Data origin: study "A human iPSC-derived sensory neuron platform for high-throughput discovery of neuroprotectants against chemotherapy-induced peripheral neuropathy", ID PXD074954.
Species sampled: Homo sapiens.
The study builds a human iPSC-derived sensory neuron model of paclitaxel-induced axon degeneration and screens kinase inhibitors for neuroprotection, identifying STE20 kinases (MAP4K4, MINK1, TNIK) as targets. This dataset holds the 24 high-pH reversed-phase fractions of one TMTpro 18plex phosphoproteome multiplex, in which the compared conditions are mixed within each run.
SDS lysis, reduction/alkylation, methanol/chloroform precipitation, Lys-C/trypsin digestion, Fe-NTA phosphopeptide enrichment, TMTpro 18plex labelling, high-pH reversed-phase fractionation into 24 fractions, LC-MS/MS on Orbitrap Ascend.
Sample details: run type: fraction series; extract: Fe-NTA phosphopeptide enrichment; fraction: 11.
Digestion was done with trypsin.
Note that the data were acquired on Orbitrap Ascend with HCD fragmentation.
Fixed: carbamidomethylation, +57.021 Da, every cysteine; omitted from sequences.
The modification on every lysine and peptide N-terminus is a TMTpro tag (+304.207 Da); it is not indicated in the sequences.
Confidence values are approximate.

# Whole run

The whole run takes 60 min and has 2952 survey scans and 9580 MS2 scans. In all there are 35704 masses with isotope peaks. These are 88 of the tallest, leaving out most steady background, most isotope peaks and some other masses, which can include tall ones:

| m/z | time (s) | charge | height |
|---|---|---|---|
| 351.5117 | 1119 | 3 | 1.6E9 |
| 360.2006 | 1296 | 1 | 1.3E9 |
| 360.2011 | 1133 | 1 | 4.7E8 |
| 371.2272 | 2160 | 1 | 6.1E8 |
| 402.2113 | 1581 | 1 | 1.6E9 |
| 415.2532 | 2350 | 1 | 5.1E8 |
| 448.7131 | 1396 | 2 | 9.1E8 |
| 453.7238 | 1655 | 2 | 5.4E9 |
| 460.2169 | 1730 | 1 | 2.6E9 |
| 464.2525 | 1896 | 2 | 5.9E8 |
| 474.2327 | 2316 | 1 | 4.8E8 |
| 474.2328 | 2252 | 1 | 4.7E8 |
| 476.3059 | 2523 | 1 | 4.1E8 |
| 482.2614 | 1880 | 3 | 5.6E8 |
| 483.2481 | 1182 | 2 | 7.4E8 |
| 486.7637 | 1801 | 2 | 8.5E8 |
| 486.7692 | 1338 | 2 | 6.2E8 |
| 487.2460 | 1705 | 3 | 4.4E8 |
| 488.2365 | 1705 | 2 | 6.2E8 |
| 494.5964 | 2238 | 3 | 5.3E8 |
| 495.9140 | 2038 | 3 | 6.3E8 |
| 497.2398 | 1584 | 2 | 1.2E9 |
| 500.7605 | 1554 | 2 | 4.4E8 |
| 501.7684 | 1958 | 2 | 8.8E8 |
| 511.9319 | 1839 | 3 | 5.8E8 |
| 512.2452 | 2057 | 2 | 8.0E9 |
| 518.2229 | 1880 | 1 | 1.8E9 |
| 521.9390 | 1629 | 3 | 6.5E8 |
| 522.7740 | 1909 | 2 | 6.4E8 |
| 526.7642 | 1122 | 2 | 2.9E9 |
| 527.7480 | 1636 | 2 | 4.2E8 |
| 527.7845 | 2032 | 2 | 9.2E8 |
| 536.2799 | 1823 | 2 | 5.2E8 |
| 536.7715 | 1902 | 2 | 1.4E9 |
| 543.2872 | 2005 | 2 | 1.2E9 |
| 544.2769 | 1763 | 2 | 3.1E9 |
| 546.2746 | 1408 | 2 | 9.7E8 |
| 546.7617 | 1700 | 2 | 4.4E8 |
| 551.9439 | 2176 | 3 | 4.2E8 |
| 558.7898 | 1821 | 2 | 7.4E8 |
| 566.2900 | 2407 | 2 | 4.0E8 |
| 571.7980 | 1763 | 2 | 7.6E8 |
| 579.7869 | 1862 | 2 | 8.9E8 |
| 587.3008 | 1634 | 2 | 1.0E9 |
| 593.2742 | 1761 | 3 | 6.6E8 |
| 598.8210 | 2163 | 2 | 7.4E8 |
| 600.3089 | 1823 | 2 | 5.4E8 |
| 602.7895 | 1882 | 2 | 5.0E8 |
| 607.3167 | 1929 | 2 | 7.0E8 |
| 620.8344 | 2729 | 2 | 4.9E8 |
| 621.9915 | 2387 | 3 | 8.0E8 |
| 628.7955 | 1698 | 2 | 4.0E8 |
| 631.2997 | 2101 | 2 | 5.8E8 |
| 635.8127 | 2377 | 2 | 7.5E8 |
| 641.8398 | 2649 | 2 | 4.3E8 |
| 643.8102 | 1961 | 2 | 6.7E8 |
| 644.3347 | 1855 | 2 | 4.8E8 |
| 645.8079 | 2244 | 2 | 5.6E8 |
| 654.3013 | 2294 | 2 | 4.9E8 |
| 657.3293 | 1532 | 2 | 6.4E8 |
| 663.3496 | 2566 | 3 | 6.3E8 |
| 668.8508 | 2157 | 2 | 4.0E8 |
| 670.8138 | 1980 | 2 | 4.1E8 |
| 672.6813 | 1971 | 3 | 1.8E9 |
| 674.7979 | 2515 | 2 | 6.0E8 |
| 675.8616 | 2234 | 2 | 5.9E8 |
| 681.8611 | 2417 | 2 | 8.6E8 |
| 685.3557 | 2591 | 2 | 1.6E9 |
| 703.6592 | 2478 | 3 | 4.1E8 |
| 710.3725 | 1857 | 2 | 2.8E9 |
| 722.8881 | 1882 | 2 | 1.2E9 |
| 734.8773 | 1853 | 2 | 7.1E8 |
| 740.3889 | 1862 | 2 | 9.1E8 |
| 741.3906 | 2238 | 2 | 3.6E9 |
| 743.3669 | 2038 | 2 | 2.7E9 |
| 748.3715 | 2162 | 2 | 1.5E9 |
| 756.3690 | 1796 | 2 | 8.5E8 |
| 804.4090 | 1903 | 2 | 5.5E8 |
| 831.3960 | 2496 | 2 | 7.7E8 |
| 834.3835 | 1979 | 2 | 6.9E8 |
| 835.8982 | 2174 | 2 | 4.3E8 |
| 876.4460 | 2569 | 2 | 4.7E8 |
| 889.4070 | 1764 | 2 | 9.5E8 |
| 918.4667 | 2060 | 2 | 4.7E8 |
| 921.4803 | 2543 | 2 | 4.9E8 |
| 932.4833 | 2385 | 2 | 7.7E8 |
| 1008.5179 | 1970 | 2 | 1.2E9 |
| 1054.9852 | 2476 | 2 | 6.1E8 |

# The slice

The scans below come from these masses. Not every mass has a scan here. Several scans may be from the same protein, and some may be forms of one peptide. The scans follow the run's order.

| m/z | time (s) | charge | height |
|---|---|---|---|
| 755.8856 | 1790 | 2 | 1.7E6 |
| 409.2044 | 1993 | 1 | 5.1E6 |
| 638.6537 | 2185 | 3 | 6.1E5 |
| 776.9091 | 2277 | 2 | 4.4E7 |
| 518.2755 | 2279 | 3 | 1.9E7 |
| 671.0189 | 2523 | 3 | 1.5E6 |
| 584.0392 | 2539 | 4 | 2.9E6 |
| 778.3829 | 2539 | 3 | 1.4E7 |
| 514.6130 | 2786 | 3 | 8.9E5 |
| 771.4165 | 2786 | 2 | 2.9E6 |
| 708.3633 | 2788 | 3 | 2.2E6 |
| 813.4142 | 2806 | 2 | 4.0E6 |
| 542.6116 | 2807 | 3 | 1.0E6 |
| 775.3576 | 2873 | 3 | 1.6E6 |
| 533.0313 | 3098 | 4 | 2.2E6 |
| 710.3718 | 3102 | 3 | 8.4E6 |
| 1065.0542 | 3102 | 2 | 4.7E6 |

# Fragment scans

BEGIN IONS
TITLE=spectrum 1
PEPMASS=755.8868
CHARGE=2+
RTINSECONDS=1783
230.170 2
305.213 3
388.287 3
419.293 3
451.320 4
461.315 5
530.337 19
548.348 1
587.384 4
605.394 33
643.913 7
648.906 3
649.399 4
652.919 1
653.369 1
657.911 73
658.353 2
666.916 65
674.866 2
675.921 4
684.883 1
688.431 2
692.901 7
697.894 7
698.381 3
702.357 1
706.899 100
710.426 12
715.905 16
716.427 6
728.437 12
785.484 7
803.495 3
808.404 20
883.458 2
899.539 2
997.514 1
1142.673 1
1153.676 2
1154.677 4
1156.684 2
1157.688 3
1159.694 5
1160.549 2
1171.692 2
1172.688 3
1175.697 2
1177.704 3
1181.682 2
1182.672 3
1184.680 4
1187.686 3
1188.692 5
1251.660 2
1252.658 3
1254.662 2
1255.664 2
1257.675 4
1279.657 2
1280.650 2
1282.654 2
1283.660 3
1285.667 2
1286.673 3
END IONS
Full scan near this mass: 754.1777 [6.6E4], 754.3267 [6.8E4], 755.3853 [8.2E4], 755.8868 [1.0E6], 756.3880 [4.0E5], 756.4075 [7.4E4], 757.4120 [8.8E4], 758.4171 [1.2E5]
Top candidate: RS(ph)PT(ph)PGK
Certainty: secure, 99%
Source protein: Microtubule-associated protein 1A (MAP1A, P78559)
Peak labels: 706.90 parent-H3PO4++; 605.39 y3; 808.40 b4-H3PO4; 530.34 b2-H3PO4; 785.48 y5-H3PO4; 461.32 b1; 451.32 y1; 587.38 y3-H2O; 305.21 whole tag; 688.43 y4-H3PO4; 883.46 y5

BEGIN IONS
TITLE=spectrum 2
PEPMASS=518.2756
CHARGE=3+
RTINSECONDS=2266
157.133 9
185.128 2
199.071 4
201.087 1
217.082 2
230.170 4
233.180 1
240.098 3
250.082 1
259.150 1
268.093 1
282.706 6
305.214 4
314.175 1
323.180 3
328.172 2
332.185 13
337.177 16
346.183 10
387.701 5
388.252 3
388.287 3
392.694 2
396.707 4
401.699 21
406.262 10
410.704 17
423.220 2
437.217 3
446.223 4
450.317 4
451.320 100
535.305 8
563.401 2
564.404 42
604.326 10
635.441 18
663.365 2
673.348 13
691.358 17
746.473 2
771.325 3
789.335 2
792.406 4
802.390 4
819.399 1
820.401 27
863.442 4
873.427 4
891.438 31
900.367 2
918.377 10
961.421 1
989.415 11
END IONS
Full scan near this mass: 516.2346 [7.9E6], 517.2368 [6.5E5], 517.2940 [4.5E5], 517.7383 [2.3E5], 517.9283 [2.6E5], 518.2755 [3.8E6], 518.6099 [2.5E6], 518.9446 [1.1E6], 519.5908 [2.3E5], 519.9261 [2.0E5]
Top candidate: TES(ph)SEALK
Certainty: probable, 95%
Other contenders: TESS(ph)EALK - outside chance, 5%
Source protein: Microtubule-associated protein 1A (MAP1A, P78559)
Peak labels under the best match: 451.32 y1; 564.40 y2; 891.44 b6-H3PO4; 820.40 b5-H3PO4; 635.44 y3; 691.36 b4-H3PO4; 989.42 b6; 918.38 b5; 604.33 b3-H3PO4; 406.26 b1; 157.13 internal AL-CO; 535.31 b2; 282.71 y2++; 305.21 whole tag; 199.07 internal SE-H2O; 771.33 b4-H2O; 789.34 b4; 900.37 b5-H2O; 746.47 y4-H2O; 185.13 internal AL; 217.08 internal SE; 201.09 internal EA; 961.42 a6

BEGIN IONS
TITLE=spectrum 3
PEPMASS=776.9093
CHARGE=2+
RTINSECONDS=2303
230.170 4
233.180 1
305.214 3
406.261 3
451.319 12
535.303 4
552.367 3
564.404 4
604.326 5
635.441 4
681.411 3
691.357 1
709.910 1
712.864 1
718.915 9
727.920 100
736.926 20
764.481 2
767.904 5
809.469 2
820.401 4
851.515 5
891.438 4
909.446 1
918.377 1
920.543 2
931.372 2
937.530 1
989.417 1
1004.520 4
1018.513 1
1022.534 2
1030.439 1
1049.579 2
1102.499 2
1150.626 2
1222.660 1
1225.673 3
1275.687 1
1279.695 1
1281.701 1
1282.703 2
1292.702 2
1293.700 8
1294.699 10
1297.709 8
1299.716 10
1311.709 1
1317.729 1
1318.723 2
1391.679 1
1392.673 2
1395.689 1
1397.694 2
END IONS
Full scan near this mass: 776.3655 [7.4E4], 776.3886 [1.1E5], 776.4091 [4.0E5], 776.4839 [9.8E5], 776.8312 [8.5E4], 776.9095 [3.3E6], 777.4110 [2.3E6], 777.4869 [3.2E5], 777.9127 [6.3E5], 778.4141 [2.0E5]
The same neutral mass as scan 2, in a different charge state. The peaks in common include that scan's b1, b2, b5, b6, y1, y2 and y3.
Top candidate: TES(ph)SEALK
Certainty: secure, 98%
Source protein: Microtubule-associated protein 1A (MAP1A, P78559)
Peak labels: 727.92 parent-H3PO4++; 451.32 y1; 767.90 parent-H2O++; 604.33 b3-H3PO4; 851.52 y5; 635.44 y3; 1004.52 b7-H3PO4; 891.44 b6-H3PO4; 564.40 y2; 535.30 b2; 820.40 b5-H3PO4; 406.26 b1; 305.21 whole tag; 1049.58 y7-H3PO4; 1102.50 b7; 920.54 y6-H3PO4; 764.48 y4; 989.42 b6; 691.36 b4-H3PO4; 918.38 b5; 1018.51 y6

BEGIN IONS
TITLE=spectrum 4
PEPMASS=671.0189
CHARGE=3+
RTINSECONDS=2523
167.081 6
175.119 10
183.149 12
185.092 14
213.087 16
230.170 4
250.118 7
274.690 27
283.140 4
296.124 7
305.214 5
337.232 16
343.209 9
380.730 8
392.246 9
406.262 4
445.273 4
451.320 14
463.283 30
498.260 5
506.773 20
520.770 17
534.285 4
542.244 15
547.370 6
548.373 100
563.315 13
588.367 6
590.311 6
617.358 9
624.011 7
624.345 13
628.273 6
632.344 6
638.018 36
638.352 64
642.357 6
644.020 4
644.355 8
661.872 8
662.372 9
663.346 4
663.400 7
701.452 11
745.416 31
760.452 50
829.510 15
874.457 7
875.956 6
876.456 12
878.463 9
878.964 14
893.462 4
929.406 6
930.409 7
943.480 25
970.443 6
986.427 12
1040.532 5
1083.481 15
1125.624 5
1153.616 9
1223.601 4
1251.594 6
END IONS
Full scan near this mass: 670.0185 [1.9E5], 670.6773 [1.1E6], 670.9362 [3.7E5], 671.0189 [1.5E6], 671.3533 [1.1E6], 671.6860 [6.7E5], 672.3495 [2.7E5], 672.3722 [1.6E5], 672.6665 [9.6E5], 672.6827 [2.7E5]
Top candidate: SAPGQES(ph)PIPDPK
Certainty: secure, 99%
Source protein: Microtubule-associated protein 1A (MAP1A, P78559)
Peak labels: 548.37 y2; 760.45 y4; 745.42 b5; 463.28 b2; 274.69 y2++; 943.48 b7-H3PO4; 213.09 internal PD; 451.32 y1; 185.09 internal PD-CO; 617.36 b4; 1153.62 b9-H3PO4; 392.25 b1; 380.73 y4++; 874.46 b6; 663.40 y3; 1251.59 b9; 1040.53 b8-H3PO4; 305.21 whole tag; 445.27 b2-H2O; 283.14 internal PGQ; 1223.60 a9

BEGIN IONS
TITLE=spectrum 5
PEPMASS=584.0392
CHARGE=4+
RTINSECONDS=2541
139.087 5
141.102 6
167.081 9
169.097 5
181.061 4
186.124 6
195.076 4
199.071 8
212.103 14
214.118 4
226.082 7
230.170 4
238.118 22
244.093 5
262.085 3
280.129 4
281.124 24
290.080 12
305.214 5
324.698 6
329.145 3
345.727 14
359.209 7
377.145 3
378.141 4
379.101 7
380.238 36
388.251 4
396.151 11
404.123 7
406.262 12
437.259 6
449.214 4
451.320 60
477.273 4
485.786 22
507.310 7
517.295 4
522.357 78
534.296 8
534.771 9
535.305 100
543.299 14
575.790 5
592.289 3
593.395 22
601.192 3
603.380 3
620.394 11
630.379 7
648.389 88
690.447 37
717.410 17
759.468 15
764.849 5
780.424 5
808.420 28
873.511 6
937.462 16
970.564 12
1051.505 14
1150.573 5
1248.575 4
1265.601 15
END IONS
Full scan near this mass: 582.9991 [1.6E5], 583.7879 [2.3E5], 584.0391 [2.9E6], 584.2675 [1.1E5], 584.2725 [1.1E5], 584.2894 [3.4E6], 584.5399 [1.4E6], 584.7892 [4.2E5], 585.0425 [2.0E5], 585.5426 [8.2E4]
Top candidate: TELCENVDPNS(ph)PAAK
Certainty: secure, 99%
Source protein: Metabotropic glutamate receptor 7 (GRM7, Q14831)
Peak labels: 535.31 b2; 648.39 b3; 522.36 y2; 451.32 y1; 690.45 y4; 380.24 y5-H3PO4++; 808.42 b4; 593.40 y3; 485.79 y7-H3PO4++; 937.46 b5; 1265.60 b8; 759.47 y5-H3PO4; 212.10 internal PN; 543.30 y8-H3PO4++; 345.73 y4++; 1051.51 b6; 970.56 y7-H3PO4; 290.08 internal CE; 406.26 b1; 620.39 a3; 534.77 y7++; 226.08 internal EN-H2O; 507.31 a2; 379.10 internal PNS(ph); 630.38 b3-H2O; 404.12 internal CEN; 873.51 y6-H3PO4; 186.12 internal NV-CO; 141.10 internal PA-CO; 437.26 y6-H3PO4++; 1150.57 b7; 244.09 internal EN; 169.10 internal PA; 780.42 a4; 305.21 whole tag; 517.30 b2-H2O; 1248.58 b8-NH3; 214.12 internal NV; 329.15 internal NVD; 592.29 y8++; 262.09 internal CE-CO

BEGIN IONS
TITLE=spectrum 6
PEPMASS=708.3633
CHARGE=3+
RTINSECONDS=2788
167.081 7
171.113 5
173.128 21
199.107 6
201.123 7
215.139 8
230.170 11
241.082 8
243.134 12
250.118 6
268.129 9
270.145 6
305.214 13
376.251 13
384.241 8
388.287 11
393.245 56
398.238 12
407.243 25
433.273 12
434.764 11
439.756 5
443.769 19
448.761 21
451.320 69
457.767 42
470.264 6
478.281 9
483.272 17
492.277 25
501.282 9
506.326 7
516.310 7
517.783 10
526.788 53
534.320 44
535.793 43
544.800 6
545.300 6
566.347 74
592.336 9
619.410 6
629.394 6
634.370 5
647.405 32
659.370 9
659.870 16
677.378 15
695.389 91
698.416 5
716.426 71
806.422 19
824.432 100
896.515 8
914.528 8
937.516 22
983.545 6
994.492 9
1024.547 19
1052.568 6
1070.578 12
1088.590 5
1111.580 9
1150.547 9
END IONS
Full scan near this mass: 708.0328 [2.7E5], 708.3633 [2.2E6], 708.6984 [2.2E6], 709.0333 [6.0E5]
Top candidate: AGTIS(ph)PTSSLEEDK
Certainty: secure, 99%
Source protein: Microtubule-associated protein 1A (MAP1A, P78559)
Peak labels: 824.43 y4; 695.39 y3; 566.35 y2; 716.43 b5-H3PO4; 451.32 y1; 534.32 b3; 647.41 b4; 937.52 y5; 173.13 internal SL-CO; 806.42 y4-H2O; 1024.55 y6; 677.38 y3-H2O; 305.21 whole tag; 376.25 b1; 433.27 b2; 243.13 internal LE; 1111.58 y7; 994.49 b7-H2O; 215.14 internal TI; 914.53 b7-H3PO4; 201.12 internal SL; 506.33 a3; 516.31 b3-H2O; 619.41 a4; 199.11 internal PT; 629.39 b4-H2O; 171.11 internal PT-CO; 1088.59 b9-H3PO4

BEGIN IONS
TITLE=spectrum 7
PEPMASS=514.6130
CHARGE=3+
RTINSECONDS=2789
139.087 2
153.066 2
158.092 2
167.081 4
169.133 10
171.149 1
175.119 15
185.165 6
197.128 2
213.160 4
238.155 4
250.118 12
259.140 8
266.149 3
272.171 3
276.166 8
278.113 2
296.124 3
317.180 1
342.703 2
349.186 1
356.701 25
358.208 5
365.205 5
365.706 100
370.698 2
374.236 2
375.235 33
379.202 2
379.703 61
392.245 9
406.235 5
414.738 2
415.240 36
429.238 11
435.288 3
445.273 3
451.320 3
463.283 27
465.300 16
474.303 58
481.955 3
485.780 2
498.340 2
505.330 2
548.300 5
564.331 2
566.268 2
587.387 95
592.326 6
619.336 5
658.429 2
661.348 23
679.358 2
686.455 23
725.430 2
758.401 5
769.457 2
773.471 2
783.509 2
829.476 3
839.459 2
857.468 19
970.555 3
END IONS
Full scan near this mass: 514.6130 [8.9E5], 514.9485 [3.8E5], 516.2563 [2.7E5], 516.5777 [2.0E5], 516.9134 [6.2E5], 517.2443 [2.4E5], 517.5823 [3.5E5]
Top candidate: SAES(ph)PVLVVTR
Certainty: secure, 99%
Source protein: Zinc finger protein 407 (ZNF407, Q9C0G0)
Peak labels: 587.39 y5; 474.30 y4; 375.24 y3; 463.28 b2; 661.35 b4-H3PO4; 686.46 y6; 857.47 b6-H3PO4; 175.12 y1; 169.13 internal PV-CO; 392.25 b1; 276.17 y2; 259.14 y2-NH3; 592.33 b3; 185.17 internal VL-CO; 758.40 b5-H3PO4; 358.21 y3-NH3; 213.16 internal VL; 970.56 b7-H3PO4; 435.29 a2; 445.27 b2-H2O; 481.96 parent-H3PO4+++; 158.09 y1-NH3; 564.33 a3; 783.51 y7; 197.13 internal PV

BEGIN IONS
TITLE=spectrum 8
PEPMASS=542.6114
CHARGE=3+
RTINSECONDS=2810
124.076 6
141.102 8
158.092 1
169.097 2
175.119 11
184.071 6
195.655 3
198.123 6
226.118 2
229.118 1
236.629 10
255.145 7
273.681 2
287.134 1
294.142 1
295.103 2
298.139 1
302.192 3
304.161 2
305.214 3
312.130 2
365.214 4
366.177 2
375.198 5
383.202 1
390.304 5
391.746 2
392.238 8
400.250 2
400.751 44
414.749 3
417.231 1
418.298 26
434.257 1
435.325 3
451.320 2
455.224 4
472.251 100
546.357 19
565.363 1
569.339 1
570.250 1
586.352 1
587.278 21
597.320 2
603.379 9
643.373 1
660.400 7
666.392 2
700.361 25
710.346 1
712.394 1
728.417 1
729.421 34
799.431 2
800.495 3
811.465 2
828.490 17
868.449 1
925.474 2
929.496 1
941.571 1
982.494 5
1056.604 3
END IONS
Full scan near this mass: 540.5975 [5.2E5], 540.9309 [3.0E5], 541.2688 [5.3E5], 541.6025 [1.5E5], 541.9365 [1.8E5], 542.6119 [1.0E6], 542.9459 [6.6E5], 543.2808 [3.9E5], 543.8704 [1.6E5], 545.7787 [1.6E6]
Top candidate: IQGGS(ph)VLDPAER
Certainty: secure, 99%
Source protein: Isoform 6 of Dystonin (DST, Q03001-11)
Peak labels: 472.25 y4; 729.42 b5-H3PO4; 418.30 b1; 700.36 y6; 587.28 y5; 546.36 b2; 828.49 b6-H3PO4; 175.12 y1; 236.63 y4++; 603.38 b3; 141.10 internal PA-CO; 660.40 b4; 982.49 y10-H3PO4; 375.20 y3; 390.30 a1; 455.22 y4-NH3; 305.21 whole tag; 1056.60 b8-H3PO4; 169.10 internal PA; 304.16 y2; 799.43 y7; 925.47 y9-H3PO4; 868.45 y8-H3PO4; 570.25 y5-NH3; 298.14 internal PAE; 158.09 y1-NH3; 287.13 y2-NH3; 643.37 b4-NH3; 229.12 internal LD; 586.35 b3-NH3; 294.14 y5++; 941.57 b7-H3PO4

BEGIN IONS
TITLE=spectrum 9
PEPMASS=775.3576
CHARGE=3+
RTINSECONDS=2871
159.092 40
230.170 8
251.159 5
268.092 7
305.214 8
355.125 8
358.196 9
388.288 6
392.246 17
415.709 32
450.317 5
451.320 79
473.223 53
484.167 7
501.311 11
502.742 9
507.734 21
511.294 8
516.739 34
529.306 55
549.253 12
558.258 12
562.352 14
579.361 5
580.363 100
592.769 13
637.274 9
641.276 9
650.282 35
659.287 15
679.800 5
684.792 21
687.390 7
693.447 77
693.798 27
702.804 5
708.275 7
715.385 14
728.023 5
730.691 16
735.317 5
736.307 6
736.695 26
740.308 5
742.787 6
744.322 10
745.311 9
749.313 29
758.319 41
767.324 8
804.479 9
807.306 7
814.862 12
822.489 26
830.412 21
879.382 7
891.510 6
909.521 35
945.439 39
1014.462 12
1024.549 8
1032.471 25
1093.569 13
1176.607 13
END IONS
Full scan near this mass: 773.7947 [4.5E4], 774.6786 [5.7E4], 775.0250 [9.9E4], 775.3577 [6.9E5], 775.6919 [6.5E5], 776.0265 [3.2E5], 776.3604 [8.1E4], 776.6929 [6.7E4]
Top candidate: SHWDDSTS(ph)DSELEK
Certainty: uncertain, 50%
Other contenders: SHWDDST(ph)SDSELEK - uncertain, 45%
Source protein: Microtubule-associated protein 1A (MAP1A, P78559)
Peak labels under the best match: 580.36 y2; 451.32 y1; 693.45 y3; 529.31 b2; 473.22 b5++; 159.09 W immonium; 945.44 b5; 909.52 y5; 516.74 b6++; 415.71 b4++; 822.49 y4; 1032.47 b6; 830.41 b4; 507.73 b6-H2O++; 392.25 b1; 659.29 b9-H3PO4++; 715.39 b3; 562.35 y2-H2O; 1093.57 y7-H3PO4; 558.26 b7-H2O++; 1014.46 b6-H2O; 501.31 a2; 804.48 y4-H2O; 358.20 b3++; 511.29 b2-H2O; 1024.55 y6; 305.21 whole tag; 767.32 b11-H3PO4++; 687.39 a3; 807.31 b11-H2O++; 708.28 b9++; 742.79 b10-H2O++; 891.51 y5-H2O; 702.80 b10-H3PO4++

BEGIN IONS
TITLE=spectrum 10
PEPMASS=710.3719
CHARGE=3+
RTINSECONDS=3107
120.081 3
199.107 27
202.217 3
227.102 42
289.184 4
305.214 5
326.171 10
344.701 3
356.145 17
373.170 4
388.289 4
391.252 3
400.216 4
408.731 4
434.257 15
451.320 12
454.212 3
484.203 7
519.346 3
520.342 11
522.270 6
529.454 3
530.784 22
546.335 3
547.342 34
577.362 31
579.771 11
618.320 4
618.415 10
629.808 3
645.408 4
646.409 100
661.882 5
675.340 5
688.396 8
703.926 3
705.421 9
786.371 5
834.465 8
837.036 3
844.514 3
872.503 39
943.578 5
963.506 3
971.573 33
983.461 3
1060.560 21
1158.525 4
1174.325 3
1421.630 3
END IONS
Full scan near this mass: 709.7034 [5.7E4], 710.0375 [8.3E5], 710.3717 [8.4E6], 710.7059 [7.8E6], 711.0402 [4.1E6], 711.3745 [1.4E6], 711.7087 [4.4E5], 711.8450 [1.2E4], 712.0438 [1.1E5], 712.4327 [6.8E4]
Top candidate: ELVPEVPEEQGS(ph)K
Certainty: secure, 99%
Source protein: Microtubule-associated protein 1A (MAP1A, P78559)
Peak labels: 646.41 b3; 227.10 internal PE; 872.50 b5; 547.34 b2; 971.57 b6; 577.36 y3-H3PO4; 199.11 internal PE-CO; 530.78 y7-H3PO4++; 1060.56 y7-H3PO4; 356.15 internal PEE; 434.26 b1; 451.32 y1; 520.34 y2-H3PO4; 579.77 y7++; 618.42 a3; 326.17 internal VPE; 705.42 y4-H3PO4; 834.47 y5-H3PO4; 484.20 internal PEEQ; 786.37 y4-NH3; 305.21 whole tag; 675.34 y3; 943.58 a6; 618.32 y2; 289.18 y3-H3PO4++; 1158.53 y7; 844.51 a5; 963.51 y6-H3PO4; 519.35 a2

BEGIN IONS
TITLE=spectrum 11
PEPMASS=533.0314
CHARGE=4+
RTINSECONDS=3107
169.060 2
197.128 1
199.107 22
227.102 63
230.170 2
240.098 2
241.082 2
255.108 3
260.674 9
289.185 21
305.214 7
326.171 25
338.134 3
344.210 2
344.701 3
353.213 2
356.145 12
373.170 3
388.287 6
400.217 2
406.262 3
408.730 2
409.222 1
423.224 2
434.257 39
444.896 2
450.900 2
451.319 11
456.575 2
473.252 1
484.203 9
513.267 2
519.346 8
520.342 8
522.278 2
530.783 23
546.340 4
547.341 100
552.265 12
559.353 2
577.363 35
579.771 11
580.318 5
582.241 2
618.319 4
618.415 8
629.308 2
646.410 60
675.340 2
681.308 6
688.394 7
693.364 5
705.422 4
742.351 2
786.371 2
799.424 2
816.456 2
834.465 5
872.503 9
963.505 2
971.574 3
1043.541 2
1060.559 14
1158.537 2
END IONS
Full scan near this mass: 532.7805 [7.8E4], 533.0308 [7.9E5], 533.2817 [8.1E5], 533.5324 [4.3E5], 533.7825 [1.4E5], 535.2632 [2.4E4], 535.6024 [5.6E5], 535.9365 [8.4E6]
The same neutral mass as scan 10, in a different charge state and at about the same time. Shared peaks include scan 10's b3, b5, b6, y1, y2, y3, y7 and y7++.
Top candidate: ELVPEVPEEQGS(ph)K
Certainty: secure, 99%
Source protein: Microtubule-associated protein 1A (MAP1A, P78559)
Peak labels: 547.34 b2; 227.10 internal PE; 646.41 b3; 434.26 b1; 577.36 y3-H3PO4; 326.17 internal VPE; 530.78 y7-H3PO4++; 199.11 internal PE-CO; 289.19 y3-H3PO4++; 1060.56 y7-H3PO4; 356.15 internal PEE; 552.27 internal PEVPE; 451.32 y1; 579.77 y7++; 872.50 b5; 260.67 y2-H3PO4++; 484.20 internal PEEQ; 519.35 a2; 618.42 a3; 520.34 y2-H3PO4; 305.21 whole tag; 681.31 internal PEVPEE; 834.47 y5-H3PO4; 693.36 y10-H3PO4++; 580.32 y8-H3PO4++; 618.32 y2; 705.42 y4-H3PO4; 406.26 a1; 971.57 b6; 338.13 internal PEE-H2O; 423.22 internal PEVP; 786.37 y4-NH3; 675.34 y3; 963.51 y6-H3PO4; 742.35 y10++; 629.31 y8++; 353.21 y4-H3PO4++; 1158.54 y7; 197.13 internal VP

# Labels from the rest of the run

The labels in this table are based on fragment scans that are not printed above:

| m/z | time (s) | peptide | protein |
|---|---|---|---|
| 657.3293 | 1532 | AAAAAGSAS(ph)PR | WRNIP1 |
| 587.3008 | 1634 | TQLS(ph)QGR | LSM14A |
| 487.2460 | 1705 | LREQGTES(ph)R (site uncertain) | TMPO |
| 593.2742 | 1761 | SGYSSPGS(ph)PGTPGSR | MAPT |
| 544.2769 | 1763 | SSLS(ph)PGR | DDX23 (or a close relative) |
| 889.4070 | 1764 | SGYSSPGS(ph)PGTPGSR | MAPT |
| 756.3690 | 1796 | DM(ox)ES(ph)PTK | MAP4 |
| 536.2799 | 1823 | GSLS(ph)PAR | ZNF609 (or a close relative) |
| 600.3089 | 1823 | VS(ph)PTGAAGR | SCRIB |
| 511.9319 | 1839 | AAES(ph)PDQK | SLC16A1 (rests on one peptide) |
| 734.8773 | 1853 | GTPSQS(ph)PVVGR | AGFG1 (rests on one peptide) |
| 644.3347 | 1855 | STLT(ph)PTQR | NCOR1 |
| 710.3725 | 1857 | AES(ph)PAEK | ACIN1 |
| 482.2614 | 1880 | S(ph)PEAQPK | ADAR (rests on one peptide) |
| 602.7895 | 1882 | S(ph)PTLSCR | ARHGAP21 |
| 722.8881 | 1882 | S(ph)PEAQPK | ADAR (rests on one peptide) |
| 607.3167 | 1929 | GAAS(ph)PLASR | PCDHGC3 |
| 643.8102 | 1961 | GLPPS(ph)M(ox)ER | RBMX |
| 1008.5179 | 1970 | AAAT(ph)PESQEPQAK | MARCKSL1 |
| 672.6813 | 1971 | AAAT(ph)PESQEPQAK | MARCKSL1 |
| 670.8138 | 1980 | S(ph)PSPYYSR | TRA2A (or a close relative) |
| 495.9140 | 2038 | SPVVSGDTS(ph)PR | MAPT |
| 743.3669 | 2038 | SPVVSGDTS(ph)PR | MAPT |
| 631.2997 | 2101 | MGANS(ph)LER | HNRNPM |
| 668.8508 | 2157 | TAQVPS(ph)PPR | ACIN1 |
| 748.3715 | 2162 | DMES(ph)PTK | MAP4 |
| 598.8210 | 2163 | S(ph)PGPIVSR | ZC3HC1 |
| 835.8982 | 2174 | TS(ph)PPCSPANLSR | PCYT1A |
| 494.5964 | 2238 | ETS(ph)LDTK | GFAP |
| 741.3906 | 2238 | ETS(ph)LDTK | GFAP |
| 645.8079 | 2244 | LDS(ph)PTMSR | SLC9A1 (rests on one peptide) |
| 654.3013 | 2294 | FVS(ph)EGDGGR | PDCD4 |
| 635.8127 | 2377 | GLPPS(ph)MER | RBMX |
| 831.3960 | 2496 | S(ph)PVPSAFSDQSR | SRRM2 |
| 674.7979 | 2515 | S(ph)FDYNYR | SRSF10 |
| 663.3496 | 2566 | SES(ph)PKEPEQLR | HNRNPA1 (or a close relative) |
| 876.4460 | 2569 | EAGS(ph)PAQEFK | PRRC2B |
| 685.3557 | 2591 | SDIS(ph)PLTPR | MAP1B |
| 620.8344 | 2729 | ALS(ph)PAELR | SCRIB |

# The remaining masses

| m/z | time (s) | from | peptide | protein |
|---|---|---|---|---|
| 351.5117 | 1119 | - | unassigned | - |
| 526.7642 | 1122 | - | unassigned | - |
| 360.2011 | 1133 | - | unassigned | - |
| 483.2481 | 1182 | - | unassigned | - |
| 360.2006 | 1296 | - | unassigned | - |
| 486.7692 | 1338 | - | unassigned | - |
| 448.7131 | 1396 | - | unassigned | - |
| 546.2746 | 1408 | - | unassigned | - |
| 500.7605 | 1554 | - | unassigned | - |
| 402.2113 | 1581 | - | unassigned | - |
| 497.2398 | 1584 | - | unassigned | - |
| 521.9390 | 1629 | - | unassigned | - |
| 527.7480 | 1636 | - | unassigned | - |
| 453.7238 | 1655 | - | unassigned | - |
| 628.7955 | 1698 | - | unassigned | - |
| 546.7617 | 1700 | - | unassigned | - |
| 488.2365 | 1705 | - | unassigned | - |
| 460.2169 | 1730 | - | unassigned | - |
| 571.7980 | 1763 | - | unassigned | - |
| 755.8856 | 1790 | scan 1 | RS(ph)PT(ph)PGK | MAP1A |
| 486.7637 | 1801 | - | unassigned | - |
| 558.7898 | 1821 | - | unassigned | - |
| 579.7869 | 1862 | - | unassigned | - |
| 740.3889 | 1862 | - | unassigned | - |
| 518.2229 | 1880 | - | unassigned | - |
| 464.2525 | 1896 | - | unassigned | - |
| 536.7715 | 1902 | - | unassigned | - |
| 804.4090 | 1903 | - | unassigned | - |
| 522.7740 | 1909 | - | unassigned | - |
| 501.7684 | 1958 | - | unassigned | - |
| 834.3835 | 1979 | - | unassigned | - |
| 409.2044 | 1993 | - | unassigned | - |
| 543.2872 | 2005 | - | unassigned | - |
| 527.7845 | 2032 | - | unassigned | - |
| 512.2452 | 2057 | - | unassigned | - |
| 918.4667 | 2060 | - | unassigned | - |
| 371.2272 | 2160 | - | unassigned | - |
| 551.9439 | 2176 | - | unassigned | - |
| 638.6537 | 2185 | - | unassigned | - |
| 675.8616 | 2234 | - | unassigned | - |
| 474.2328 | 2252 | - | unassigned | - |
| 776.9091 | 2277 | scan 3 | TES(ph)SEALK | MAP1A |
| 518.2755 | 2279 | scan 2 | TES(ph)SEALK (site uncertain) | MAP1A |
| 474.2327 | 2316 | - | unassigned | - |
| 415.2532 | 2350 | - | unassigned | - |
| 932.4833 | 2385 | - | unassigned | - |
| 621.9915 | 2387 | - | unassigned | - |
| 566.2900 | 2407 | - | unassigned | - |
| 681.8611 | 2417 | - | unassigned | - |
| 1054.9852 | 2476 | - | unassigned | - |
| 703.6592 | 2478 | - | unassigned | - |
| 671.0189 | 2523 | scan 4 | SAPGQES(ph)PIPDPK | MAP1A |
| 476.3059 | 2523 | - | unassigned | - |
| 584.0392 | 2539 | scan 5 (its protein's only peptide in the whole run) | TELCENVDPNS(ph)PAAK | GRM7 (rests on one peptide) |
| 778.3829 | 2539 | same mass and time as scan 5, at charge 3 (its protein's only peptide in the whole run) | TELCENVDPNS(ph)PAAK | GRM7 (rests on one peptide) |
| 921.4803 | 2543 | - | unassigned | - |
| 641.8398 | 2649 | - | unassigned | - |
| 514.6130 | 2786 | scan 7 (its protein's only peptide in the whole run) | SAES(ph)PVLVVTR | ZNF407 (rests on one peptide) |
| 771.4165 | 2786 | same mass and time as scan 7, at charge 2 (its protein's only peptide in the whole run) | SAES(ph)PVLVVTR | ZNF407 (rests on one peptide) |
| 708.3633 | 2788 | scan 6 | AGTIS(ph)PTSSLEEDK | MAP1A |
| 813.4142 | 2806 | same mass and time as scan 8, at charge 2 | IQGGS(ph)VLDPAER | DST |
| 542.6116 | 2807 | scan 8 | IQGGS(ph)VLDPAER | DST |
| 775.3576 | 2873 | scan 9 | SHWDDSTS(ph)DSELEK (site uncertain) | MAP1A |
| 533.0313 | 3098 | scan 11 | ELVPEVPEEQGS(ph)K | MAP1A |
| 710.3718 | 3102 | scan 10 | ELVPEVPEEQGS(ph)K | MAP1A |
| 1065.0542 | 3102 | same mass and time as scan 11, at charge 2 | ELVPEVPEEQGS(ph)K | MAP1A |

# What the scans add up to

- Scans 1, 2, 3, 4, 6, 9, 10 and 11: 6 peptides of Microtubule-associated protein 1A (MAP1A, P78559). These scans cover residues 382-389, 594-606, 892-905, 1812-1824, 2099-2112 and 2628-2634 of its 2803 residues.